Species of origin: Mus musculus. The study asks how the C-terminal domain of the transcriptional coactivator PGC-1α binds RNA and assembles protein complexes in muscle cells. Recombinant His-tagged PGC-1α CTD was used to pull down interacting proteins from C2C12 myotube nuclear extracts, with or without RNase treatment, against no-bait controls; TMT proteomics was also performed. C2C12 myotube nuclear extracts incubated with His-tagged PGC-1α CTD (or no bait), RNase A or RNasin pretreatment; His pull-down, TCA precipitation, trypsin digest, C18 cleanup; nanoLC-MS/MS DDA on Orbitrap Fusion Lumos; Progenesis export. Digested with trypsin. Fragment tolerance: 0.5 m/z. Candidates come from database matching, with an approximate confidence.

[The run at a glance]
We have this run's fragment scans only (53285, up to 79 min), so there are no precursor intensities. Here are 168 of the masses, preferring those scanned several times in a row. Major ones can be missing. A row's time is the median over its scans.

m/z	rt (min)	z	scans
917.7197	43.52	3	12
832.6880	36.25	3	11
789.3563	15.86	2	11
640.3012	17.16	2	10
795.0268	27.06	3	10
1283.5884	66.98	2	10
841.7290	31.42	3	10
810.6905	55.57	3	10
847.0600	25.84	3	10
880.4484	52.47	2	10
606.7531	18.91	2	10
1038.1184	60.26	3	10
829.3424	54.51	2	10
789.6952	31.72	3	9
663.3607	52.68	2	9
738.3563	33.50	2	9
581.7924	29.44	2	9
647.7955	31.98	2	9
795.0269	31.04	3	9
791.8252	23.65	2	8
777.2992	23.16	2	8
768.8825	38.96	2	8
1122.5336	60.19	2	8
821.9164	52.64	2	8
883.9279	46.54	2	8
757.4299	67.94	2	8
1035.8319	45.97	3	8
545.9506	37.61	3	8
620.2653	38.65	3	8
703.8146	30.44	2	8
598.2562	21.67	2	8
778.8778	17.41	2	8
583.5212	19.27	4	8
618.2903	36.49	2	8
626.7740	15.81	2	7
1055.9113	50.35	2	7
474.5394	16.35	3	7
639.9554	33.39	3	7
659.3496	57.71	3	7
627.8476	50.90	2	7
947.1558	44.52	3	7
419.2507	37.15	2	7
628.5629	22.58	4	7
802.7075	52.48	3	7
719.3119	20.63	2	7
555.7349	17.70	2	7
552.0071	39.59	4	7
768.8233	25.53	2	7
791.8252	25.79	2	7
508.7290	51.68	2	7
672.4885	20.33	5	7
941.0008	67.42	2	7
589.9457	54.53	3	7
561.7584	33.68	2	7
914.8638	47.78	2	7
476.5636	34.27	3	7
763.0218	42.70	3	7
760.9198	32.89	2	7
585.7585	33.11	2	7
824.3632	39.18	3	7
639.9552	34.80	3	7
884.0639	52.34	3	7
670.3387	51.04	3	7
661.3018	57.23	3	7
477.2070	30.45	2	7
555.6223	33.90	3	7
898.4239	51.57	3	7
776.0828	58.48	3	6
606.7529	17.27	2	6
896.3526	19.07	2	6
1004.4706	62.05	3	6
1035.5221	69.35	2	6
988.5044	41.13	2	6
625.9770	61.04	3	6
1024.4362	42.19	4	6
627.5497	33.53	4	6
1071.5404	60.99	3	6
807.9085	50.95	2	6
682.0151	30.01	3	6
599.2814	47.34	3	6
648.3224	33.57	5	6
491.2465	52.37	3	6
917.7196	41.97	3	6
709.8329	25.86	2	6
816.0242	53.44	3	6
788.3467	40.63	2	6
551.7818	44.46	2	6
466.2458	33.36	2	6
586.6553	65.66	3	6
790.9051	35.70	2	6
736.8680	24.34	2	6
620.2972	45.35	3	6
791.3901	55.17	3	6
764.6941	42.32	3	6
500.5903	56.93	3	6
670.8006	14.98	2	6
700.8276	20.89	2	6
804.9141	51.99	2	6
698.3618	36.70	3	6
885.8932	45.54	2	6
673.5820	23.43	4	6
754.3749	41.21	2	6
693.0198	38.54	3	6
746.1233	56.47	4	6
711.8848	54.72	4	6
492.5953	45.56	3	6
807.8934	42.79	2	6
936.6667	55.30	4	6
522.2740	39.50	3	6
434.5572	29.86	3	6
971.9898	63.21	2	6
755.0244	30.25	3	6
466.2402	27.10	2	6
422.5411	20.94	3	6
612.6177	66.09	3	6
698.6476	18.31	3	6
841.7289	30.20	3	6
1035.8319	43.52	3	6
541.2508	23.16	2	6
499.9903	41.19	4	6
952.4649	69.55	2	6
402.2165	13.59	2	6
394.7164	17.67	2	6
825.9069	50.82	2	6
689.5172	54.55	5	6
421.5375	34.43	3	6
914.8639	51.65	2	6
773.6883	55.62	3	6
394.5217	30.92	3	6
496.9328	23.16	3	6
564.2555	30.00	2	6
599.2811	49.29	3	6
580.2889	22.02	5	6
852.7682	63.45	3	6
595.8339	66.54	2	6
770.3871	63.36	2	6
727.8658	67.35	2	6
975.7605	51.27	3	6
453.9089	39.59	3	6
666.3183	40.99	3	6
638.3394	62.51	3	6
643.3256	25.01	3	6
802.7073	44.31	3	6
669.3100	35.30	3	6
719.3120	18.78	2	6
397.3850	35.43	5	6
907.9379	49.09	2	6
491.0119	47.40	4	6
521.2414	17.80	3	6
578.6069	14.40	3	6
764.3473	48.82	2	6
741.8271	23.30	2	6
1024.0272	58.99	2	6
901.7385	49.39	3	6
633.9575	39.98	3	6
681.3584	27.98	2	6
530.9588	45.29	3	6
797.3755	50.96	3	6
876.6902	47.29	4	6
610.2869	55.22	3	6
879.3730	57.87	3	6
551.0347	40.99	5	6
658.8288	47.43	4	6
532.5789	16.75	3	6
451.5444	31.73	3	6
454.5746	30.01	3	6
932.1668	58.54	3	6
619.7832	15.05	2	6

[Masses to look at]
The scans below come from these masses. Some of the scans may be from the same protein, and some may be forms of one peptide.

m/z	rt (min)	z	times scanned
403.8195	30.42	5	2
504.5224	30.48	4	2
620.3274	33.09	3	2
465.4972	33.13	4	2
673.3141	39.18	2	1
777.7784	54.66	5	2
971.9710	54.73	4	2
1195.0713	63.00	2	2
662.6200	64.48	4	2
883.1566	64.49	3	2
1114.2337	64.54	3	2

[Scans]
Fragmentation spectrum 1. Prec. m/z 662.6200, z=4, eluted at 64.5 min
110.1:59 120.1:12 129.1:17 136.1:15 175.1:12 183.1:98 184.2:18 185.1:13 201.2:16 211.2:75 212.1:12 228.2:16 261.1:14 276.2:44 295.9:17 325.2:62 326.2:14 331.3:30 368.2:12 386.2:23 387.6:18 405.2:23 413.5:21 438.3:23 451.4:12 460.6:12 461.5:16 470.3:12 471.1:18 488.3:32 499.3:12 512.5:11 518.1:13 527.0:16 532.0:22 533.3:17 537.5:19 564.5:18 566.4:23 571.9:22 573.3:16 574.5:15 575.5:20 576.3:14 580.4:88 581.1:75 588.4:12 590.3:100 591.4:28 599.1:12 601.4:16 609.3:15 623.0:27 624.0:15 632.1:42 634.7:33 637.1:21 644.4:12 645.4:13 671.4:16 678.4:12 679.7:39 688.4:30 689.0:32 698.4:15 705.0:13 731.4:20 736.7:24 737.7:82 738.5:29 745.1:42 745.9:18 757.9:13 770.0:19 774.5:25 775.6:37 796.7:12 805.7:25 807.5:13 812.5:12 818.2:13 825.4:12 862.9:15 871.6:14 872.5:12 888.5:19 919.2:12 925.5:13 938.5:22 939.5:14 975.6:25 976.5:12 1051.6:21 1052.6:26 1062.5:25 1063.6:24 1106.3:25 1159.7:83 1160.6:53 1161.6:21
Interpreted peaks:
110.1: Imm-H
136.1: Imm-Y
175.1: y1+
183.1: a2+
211.2: b2+
276.2: y2+
295.9: y5++
405.2: y3+
438.3: b4+
488.3: y9++
533.3: y4+
573.3: y5-NH3+
580.4: y11++
588.4: b10++
590.3: y5+
591.4: y5+ 13C
632.1: b11++
637.1: y12++
688.4: b12++
698.4: b6+
737.7: y20+++
745.1: b13++
774.5: y7+
775.6: y21+++
805.7: y15++
888.5: y8+
919.2: y17++
925.5: b8+
975.6: y9+ or y18++
1062.5: y10+
1159.7: y11+
1160.6: y11+ 13C
Proposed sequence: IPLNPYLNLHSLLPSSNLAGKETR (99%)

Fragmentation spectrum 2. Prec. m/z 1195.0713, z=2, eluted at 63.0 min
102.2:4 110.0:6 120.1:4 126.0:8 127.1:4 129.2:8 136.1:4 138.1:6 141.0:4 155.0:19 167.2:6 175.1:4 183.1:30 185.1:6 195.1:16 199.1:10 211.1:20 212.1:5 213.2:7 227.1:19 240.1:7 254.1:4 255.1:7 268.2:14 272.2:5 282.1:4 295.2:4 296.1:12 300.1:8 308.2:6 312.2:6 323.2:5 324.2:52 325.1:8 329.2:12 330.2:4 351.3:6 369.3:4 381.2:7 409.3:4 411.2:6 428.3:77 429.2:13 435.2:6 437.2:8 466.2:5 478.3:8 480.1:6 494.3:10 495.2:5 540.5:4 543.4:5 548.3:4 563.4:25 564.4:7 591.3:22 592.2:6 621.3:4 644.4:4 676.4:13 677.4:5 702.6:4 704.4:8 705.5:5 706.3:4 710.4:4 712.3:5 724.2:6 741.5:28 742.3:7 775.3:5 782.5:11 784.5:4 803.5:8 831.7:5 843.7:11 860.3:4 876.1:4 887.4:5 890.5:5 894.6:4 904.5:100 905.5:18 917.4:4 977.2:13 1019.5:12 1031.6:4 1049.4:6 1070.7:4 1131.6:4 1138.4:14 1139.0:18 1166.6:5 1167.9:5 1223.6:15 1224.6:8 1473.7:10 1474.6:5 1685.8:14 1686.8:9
Interpreted peaks:
120.1: Imm-F
136.1: Imm-Y
175.1: y1+
183.1: a2+
211.1: b2+
254.1: y2-H2O+
272.2: y2+
308.2: b3+
312.2: y3-NH3+
329.2: y3+
409.3: a4+
411.2: y4-NH3+
428.3: y4+
429.2: y4+ 13C
437.2: b4+
543.4: y5+
563.4: a6+
591.3: b6+
592.2: b6+ 13C
644.4: y6+
676.4: a7+
704.4: b7+
741.5: y7+
742.3: y7+ 13C
843.7: y15++
887.4: y8-NH3+
904.5: y8+
905.5: y8+ 13C
977.2: y18++
1019.5: y9+
1138.4: y21++
1223.6: y11+ or b12+
1473.7: y13+
1474.6: y13+ 13C
1685.8: y15+
1686.8: y15+ 13C
Proposed sequence: LPPEPGLPDSYGFDYPTDVGPR (99%)

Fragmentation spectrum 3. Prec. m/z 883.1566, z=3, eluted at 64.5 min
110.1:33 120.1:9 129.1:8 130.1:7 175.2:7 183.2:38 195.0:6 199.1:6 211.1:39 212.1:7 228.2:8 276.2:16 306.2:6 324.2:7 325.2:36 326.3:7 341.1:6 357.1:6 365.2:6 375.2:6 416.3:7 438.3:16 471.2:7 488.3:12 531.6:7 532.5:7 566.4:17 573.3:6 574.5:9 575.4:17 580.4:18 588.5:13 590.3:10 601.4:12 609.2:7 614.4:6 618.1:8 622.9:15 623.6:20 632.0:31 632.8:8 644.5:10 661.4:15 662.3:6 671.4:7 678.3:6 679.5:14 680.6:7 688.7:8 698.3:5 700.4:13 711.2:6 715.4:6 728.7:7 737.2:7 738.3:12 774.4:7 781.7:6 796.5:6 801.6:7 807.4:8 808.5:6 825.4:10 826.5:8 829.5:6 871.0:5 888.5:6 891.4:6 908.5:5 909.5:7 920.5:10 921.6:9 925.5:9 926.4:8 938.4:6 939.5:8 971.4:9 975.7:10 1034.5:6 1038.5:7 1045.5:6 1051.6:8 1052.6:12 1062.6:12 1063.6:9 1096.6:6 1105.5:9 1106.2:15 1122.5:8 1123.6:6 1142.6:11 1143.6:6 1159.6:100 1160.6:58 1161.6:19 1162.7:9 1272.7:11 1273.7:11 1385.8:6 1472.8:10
The same neutral mass as scan 1, at another charge and at about the same time. Shared peaks include that scan's y2+, y5+, y7+, y8+, y9++, y10+, y11+ and y11++.
Interpreted peaks:
110.1: Imm-H
175.2: y1+
183.2: a2+
211.1: b2+
276.2: y2+
306.2: b3-H2O+
324.2: b3+
438.3: b4+
488.3: y9++
573.3: y5-NH3+
580.4: y11++
588.5: b10++
590.3: y5+
632.0: b11++
661.4: y6+
662.3: y6+ 13C
679.5: b12-H2O++
698.3: b6+
774.4: y7+
825.4: b23+++
888.5: y8+
908.5: b8-NH3+
925.5: b8+
975.7: y18++ or y9+
1038.5: b9+
1045.5: y10-NH3+
1062.6: y10+
1063.6: y10+ 13C
1105.5: y20++
1142.6: y11-NH3+
1143.6: y11-NH3+ 13C
1159.6: y11+
1160.6: y11+ 13C
1272.7: y12+
1385.8: y13+
1472.8: y14+
Proposed sequence: IPLNPYLNLHSLLPSSNLAGKETR (99%)

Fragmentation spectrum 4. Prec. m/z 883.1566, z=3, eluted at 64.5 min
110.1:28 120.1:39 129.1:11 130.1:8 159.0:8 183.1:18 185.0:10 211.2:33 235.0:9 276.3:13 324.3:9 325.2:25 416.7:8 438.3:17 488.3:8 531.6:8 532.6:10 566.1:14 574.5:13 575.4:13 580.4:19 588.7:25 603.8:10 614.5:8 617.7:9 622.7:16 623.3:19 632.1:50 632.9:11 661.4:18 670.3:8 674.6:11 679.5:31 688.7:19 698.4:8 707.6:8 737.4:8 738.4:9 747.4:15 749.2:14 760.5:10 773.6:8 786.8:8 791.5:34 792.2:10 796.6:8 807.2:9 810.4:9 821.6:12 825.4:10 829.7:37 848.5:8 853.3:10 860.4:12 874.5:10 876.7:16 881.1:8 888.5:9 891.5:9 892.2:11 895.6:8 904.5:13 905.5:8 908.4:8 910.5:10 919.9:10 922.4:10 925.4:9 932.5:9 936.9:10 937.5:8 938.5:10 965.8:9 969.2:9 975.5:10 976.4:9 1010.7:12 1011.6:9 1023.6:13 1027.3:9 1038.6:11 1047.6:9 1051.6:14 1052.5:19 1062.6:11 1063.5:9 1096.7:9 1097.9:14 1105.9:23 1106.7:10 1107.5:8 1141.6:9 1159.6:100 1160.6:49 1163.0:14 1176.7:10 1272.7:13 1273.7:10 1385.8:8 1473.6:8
Same precursor as scan 3 and at about the same time. Recurring here: that scan's y8+, y9++, y10+, y11+, y11++, y12+, y13+ and y20++.
Interpreted peaks:
110.1: Imm-H
183.1: a2+
211.2: b2+
276.3: y2+
324.3: b3+
438.3: b4+
488.3: y9++
580.4: y11++
632.1: b11++
661.4: y6+
670.3: a6+
679.5: b12-H2O++
688.7: b12++
698.4: b6+
791.5: b22+++
796.6: y15-H2O++
888.5: y8+
908.4: b8-NH3+
925.4: b8+
937.5: b17++
975.5: y9+ or y18++
1038.6: b9+
1062.6: y10+
1063.5: y10+ 13C
1105.9: y20++
1141.6: y11-H2O+
1159.6: y11+
1160.6: y11+ 13C
1163.0: y21++
1272.7: y12+
1273.7: y12+ 13C
1385.8: y13+
Proposed sequence: IPLNPYLNLHSLLPSSNLAGKETR (99%)

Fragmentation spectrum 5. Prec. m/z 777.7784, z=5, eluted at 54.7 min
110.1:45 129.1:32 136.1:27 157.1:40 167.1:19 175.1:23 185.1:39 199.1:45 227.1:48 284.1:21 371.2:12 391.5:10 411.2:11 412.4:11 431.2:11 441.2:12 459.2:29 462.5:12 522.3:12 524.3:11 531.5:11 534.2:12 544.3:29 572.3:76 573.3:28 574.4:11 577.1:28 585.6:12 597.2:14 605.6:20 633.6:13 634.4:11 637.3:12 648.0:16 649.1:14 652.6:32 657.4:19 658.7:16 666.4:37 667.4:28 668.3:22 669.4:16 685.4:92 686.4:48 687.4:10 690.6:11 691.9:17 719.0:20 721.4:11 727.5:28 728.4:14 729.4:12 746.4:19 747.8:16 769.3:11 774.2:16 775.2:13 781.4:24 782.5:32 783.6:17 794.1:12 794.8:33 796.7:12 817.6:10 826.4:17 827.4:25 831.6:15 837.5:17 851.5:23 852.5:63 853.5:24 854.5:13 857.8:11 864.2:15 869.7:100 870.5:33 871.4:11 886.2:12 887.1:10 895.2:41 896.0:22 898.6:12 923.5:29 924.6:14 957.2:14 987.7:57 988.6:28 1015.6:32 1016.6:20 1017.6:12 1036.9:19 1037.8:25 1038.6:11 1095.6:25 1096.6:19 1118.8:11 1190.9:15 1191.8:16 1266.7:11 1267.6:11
Interpreted peaks:
110.1: Imm-H
136.1: Imm-Y
157.1: y1-H2O+
175.1: y1+
431.2: a4+
459.2: b4+
544.3: a5+
572.3: b5+
573.3: b5+ 13C
666.4: y5+
685.4: b6+
686.4: b6+ 13C
690.6: y12++
719.0: y13++
781.4: y6+
782.5: b7+
783.6: b7+ 13C
826.4: y15++
851.5: b8-H2O+
852.5: y7+
853.5: y7+ 13C
869.7: y24+++
895.2: y16++
987.7: y18++
1015.6: y8+
1016.6: y8+ 13C
1095.6: b10+
1096.6: b10+ 13C
1118.8: y20++
1190.9: y22++
1266.7: y11+
1267.6: y11+ 13C
Proposed sequence: SFSHLLPSPEPSPEGSYVGQHSQGLGGHYADSYLKR (99%)

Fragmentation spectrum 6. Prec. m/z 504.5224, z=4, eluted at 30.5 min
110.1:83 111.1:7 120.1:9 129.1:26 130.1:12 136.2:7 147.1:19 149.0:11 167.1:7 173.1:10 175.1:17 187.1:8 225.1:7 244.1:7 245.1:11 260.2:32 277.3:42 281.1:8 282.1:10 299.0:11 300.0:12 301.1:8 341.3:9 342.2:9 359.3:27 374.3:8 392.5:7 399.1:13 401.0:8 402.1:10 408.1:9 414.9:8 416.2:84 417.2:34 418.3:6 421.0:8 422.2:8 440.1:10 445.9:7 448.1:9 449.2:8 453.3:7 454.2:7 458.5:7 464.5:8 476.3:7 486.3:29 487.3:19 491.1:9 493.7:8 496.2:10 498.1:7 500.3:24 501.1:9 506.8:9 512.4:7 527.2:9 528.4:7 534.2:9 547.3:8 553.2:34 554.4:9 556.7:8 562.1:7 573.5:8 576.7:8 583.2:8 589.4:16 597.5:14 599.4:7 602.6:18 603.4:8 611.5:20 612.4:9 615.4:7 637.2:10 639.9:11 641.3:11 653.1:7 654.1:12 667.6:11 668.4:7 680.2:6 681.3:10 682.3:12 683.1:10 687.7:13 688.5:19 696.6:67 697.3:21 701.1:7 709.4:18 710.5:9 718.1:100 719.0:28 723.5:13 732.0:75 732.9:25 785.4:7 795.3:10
Interpreted peaks:
110.1: Imm-H
120.1: Imm-F
129.1: a1+
175.1: y1+
244.1: y2-H2O+
277.3: y5++
342.2: y3-NH3+
359.3: y3+
416.2: y4+
476.3: a4+
486.3: b4-H2O+
512.4: b8++
553.2: y5+
554.4: y5+ 13C
611.5: b10++
641.3: b5+
681.3: y7+
696.6: b12++
732.0: b13++
Proposed sequence: RLFSHPREPTLGAHGPSR (99%)

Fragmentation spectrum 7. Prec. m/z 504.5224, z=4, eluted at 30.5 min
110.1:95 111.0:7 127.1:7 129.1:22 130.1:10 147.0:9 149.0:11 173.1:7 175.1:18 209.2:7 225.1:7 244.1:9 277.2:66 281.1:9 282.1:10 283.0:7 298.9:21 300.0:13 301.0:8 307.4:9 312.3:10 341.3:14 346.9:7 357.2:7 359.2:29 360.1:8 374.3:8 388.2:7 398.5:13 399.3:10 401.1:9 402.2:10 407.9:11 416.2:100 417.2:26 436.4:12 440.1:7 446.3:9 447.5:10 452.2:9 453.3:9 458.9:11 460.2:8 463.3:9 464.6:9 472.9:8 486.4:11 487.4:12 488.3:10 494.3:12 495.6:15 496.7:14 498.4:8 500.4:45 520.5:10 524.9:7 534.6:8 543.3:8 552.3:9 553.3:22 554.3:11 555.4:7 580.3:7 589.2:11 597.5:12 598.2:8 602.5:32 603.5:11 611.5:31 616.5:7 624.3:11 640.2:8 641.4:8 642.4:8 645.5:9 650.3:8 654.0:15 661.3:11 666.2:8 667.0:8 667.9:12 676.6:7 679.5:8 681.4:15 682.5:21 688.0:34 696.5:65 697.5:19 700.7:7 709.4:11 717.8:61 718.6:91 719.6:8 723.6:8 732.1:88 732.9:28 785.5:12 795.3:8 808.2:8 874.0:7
Same precursor as scan 6 and at about the same time. Shared peaks include scan 6's b12++, b13++, y1+, y3+, y4+, y5+, y5++ and y7+.
Interpreted peaks:
110.1: Imm-H
129.1: a1+
175.1: y1+
244.1: y2-H2O+
277.2: y5++
359.2: y3+
360.1: y3+ 13C
416.2: y4+
500.4: parent-H2O++++
553.3: y5+
554.3: y5+ 13C
602.5: b10-H2O++
611.5: b10++
624.3: y6+
641.4: b5+
667.9: b11++
681.4: y7+
688.0: y13++
696.5: b12++
732.1: b13++
Proposed sequence: RLFSHPREPTLGAHGPSR (99%)

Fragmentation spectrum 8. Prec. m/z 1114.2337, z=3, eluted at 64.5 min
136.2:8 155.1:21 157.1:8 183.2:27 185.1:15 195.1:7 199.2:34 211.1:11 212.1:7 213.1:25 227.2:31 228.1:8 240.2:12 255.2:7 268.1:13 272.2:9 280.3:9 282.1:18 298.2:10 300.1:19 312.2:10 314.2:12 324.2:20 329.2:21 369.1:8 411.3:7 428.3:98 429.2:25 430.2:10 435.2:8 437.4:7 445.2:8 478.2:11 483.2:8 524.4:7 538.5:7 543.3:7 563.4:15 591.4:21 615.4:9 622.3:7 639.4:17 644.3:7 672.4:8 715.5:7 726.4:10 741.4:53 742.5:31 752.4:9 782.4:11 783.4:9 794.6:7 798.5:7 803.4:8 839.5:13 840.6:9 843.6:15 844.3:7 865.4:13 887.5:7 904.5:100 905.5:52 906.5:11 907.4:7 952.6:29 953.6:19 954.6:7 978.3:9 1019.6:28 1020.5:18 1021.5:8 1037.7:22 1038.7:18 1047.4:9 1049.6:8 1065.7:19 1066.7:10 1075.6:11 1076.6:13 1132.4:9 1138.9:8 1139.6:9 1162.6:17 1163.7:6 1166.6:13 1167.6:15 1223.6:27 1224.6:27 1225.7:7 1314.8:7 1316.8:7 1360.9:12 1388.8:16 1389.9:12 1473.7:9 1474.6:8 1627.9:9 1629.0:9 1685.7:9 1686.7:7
Relative to scan 2, the neutral mass is about 951.55 Da heavier. Recurring here: that scan's y5+, y6+, y7+, y8+, y9+, y13+, y15+ and y15++. Moved by the same mass: scan 2's b2+ to 1162.6 (b11+ here), b4+ to 1388.8 (b13+ here).
Interpreted peaks:
136.2: Imm-Y
157.1: y1-H2O+
199.2: a2+
227.2: b2+
255.2: y2-NH3+
272.2: y2+
312.2: y3-NH3+
314.2: b3+
329.2: y3+
428.3: y4+
429.2: y4+ 13C
524.4: b5+
543.3: y5+
644.3: y6+
741.4: y7+
742.5: y7+ 13C
843.6: y15++
904.5: y8+
905.5: y8+ 13C
952.6: b9+
953.6: b9+ 13C
978.3: b19++
1019.6: y9+
1020.5: y9+ 13C
1037.7: a10+
1065.7: b10+
1066.7: b10+ 13C
1076.6: y30+++
1138.9: y21++
1162.6: b11+
1163.7: b11+ 13C
1166.6: y10+
1223.6: y11+
1360.9: a13+
1388.8: b13+
1389.9: b13+ 13C
1473.7: y13+
1474.6: y13+ 13C
1685.7: y15+
1686.7: y15+ 13C
Proposed sequence: LLSPIASNRLPPEPGLPDSYGFDYPTDVGPR (99%)

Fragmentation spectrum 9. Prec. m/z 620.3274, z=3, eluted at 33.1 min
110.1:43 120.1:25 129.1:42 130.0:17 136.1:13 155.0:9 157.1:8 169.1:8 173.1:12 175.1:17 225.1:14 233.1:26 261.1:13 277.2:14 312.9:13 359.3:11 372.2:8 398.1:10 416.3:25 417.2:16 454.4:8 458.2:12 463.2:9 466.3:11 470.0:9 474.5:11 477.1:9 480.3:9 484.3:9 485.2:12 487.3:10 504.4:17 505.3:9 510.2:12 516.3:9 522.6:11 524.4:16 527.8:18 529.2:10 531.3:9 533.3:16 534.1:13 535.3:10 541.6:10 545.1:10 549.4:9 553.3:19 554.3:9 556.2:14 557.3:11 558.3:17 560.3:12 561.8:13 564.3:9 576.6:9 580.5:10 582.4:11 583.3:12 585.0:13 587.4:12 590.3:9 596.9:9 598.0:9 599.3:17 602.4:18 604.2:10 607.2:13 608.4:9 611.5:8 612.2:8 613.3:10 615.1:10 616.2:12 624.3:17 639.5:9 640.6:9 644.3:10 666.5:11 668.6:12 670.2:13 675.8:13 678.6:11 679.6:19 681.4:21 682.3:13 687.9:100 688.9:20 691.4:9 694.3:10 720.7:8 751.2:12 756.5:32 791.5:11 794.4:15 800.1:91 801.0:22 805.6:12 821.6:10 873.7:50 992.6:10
Compared with scan 6, this peptide measures about 156.10 Da lighter. The peaks in common include that scan's y1+, y3+, y4+, y5+ and y7+. Moved by the same mass: that scan's b5+ to 485.2 (b4+ here).
Interpreted peaks:
110.1: Imm-H
120.1: Imm-F
175.1: y1+
261.1: b2+
359.3: y3+
416.3: y4+
485.2: b4+
533.3: b9++ or b15+++
553.3: y5+
554.3: y5+ 13C
564.3: b5-H2O+
624.3: y6+
639.5: y12++
681.4: y7+
687.9: y13++
756.5: y14++
794.4: y8+
800.1: y15++
873.7: y16++
992.6: y10+
Proposed sequence: LFSHPREPTLGAHGPSR (99%)

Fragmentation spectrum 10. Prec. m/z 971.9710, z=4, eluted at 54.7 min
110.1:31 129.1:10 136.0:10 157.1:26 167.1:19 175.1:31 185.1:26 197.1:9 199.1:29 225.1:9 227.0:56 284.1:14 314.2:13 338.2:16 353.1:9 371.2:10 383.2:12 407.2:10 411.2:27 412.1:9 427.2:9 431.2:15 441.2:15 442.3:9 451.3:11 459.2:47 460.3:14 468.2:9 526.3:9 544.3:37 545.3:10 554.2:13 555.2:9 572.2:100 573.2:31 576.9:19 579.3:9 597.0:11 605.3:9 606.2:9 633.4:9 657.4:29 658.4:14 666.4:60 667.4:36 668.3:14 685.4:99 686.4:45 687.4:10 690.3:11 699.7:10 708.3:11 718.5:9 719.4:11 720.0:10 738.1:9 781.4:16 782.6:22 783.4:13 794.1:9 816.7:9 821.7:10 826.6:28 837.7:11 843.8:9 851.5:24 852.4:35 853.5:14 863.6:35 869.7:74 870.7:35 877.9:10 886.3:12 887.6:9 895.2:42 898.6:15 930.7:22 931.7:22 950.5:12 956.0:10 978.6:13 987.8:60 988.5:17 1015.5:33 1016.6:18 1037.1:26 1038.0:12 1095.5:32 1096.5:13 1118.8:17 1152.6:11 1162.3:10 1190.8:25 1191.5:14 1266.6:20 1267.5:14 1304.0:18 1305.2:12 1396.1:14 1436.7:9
Same neutral mass as scan 5, at another charge and at about the same time. Shared peaks include scan 5's y8+, y11+, y15++, y16++, y18++, y20++, y22++ and y24+++.
Interpreted peaks:
110.1: Imm-H
136.0: Imm-Y
157.1: y1-H2O+
175.1: y1+
431.2: a4+
459.2: b4+
460.3: b4+ 13C
544.3: a5+
572.2: b5+
573.2: b5+ 13C
576.9: y9++
579.3: y4+
597.0: b11++
605.3: y10++
657.4: a6+
666.4: y5+
685.4: b6+
686.4: b6+ 13C
781.4: y6+
826.6: y15++
851.5: b8-H2O+
852.4: y7+
853.5: y7+ 13C
869.7: y24+++
895.2: y16++
987.8: y18++
1015.5: y8+
1016.6: y8+ 13C
1037.1: y19++
1095.5: b10+
1096.5: b10+ 13C
1118.8: y20++
1152.6: y9+
1162.3: y21++
1190.8: y22++
1266.6: y11+
1267.5: y11+ 13C
1304.0: y24++
1436.7: y13+
Proposed sequence: SFSHLLPSPEPSPEGSYVGQHSQGLGGHYADSYLKR (99%)

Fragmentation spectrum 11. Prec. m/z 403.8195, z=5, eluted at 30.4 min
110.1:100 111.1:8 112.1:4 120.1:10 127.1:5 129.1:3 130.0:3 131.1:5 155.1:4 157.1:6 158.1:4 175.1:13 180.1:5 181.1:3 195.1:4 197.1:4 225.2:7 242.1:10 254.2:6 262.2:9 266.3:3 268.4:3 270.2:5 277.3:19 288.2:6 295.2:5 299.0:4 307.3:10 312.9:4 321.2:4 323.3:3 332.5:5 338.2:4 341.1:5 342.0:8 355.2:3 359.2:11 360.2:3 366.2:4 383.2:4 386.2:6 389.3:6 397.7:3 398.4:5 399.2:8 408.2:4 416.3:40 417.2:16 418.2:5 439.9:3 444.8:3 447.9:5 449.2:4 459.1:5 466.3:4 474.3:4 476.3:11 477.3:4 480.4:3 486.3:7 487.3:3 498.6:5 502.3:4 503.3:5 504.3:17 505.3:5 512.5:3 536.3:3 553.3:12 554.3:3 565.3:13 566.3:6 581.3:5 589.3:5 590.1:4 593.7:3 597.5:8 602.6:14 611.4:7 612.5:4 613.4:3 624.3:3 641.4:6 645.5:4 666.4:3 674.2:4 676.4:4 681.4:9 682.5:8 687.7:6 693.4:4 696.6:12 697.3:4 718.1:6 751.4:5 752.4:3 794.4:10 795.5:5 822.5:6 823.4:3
The same neutral mass as scan 6, at another charge and at about the same time. The peaks in common include scan 6's b5+, b12++, y1+, y3+, y4+, y5+, y5++ and y7+.
Interpreted peaks:
110.1: Imm-H
120.1: Imm-F
175.1: y1+
242.1: a2+
262.2: y2+
270.2: b2+
277.3: y5++
359.2: y3+
360.2: y3+ 13C
389.3: a3+
416.3: y4+
476.3: a4+
504.3: b4+
505.3: b4+ 13C
553.3: y5+
554.3: y5+ 13C
602.6: b10-H2O++
641.4: b5+
681.4: y7+
696.6: b12++
794.4: y8+
795.5: y8+ 13C
Proposed sequence: RLFSHPREPTLGAHGPSR (99%)

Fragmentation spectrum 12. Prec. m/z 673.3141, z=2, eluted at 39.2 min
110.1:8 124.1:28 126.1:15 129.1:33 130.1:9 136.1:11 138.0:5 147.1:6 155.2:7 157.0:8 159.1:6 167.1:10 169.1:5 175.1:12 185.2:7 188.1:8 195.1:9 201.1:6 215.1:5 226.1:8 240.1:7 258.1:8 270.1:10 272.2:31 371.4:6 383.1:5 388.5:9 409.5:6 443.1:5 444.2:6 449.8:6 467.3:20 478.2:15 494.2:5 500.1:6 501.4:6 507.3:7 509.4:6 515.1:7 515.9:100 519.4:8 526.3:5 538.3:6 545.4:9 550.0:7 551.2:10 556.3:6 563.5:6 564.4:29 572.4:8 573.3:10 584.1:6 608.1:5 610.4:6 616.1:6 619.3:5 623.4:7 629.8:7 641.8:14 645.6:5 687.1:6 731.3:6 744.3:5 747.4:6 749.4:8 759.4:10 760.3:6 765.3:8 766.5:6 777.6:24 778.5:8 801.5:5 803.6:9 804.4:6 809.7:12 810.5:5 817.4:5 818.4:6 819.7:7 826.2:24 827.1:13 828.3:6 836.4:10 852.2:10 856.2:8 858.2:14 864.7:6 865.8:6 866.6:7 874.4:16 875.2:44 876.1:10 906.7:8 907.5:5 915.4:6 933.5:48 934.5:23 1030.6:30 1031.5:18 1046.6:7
Interpreted peaks:
157.0: y1-H2O+
175.1: y1+
201.1: b2-H2O+
272.2: y2+
467.3: y8++
515.9: y9++
564.4: y10++
731.3: y6-H2O+
749.4: y6+
818.4: y7-H2O+
836.4: y7+
915.4: y8-H2O+
933.5: y8+
934.5: y8+ 13C
1030.6: y9+
1031.5: y9+ 13C
Proposed sequence: MSPPPSSFNEPR (99%)

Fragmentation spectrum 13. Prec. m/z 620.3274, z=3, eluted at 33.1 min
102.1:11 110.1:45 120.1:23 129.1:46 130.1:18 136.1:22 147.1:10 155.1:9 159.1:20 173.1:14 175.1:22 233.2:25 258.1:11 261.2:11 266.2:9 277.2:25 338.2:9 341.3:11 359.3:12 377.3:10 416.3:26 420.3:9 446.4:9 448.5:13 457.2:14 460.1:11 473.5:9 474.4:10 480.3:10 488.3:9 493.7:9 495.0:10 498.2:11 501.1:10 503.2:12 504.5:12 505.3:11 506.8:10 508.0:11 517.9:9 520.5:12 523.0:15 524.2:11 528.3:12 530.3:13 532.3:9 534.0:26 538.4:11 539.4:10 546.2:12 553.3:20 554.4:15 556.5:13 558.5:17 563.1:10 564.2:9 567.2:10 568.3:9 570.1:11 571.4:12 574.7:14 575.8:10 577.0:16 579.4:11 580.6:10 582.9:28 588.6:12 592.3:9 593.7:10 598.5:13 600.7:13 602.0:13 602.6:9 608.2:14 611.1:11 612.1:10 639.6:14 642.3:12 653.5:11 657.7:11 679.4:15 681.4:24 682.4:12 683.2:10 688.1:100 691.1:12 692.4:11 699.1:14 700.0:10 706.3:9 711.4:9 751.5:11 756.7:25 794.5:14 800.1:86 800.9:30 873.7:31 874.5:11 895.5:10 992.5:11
The same precursor as scan 9 and at about the same time. Recurring here: scan 9's y7+, y8+, y10+, y12++, y13++, y14++, y15++ and y16++.
Interpreted peaks:
110.1: Imm-H
120.1: Imm-F
175.1: y1+
233.2: a2+
261.2: b2+
359.3: y3+
416.3: y4+
448.5: y9++
553.3: y5+
639.6: y12++
681.4: y7+
682.4: y7+ 13C
688.1: y13++
756.7: y14++
794.5: y8+
800.1: y15++
873.7: y16++
895.5: y9+
992.5: y10+
Proposed sequence: LFSHPREPTLGAHGPSR (99%)

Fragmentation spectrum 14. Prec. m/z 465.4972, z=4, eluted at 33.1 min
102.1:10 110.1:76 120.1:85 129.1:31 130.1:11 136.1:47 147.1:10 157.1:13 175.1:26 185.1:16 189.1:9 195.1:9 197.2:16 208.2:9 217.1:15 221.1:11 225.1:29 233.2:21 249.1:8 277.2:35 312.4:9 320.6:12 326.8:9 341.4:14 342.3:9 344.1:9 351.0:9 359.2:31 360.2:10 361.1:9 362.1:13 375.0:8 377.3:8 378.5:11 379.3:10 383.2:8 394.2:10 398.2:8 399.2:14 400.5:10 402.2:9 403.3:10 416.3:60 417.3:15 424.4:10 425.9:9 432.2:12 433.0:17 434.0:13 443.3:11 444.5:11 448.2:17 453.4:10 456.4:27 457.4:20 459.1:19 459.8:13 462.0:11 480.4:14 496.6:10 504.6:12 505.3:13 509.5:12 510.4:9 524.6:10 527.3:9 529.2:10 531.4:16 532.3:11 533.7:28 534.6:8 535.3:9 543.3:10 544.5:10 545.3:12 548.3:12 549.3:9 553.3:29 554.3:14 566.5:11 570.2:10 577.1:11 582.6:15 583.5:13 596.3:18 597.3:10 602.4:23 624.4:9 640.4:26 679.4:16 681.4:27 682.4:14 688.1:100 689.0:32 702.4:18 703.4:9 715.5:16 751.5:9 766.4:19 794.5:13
Same neutral mass as scan 9, at another charge and at about the same time. Shared peaks include that scan's y1+, y3+, y4+, y5+, y6+, y7+, y8+ and y13++.
Interpreted peaks:
110.1: Imm-H
120.1: Imm-F
157.1: y1-H2O+
175.1: y1+
233.2: a2+
277.2: y5++
359.2: y3+
360.2: y3+ 13C
416.3: y4+
417.3: y4+ 13C
535.3: y5-H2O+
553.3: y5+
554.3: y5+ 13C
624.4: y6+
681.4: y7+
682.4: y7+ 13C
688.1: y13++
794.5: y8+
Proposed sequence: LFSHPREPTLGAHGPSR (99%)

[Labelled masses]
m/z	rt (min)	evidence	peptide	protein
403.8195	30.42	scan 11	RLFSHPREPTLGAHGPSR	Raver1
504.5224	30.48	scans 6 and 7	RLFSHPREPTLGAHGPSR	Raver1
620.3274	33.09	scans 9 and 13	LFSHPREPTLGAHGPSR	Raver1
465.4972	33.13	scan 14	LFSHPREPTLGAHGPSR	Raver1
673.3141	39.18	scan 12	MSPPPSSFNEPR	Raver1
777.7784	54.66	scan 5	SFSHLLPSPEPSPEGSYVGQHSQGLGGHYADSYLKR	Raver1
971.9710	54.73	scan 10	SFSHLLPSPEPSPEGSYVGQHSQGLGGHYADSYLKR	Raver1
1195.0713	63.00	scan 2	LPPEPGLPDSYGFDYPTDVGPR	Raver1
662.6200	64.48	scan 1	IPLNPYLNLHSLLPSSNLAGKETR	Raver1
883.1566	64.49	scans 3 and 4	IPLNPYLNLHSLLPSSNLAGKETR	Raver1
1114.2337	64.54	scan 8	LLSPIASNRLPPEPGLPDSYGFDYPTDVGPR	Raver1

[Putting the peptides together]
- Scans 1, 2, 3, 4, 5, 6, 7, 8, 9, 10, 11, 12, 13 and 14: 7 peptides of Ribonucleoprotein PTB-binding 1 (Raver1, Q9CW46). These scans cover residues 510-533, 574-622, 625-636 and 709-744 of its 748 residues.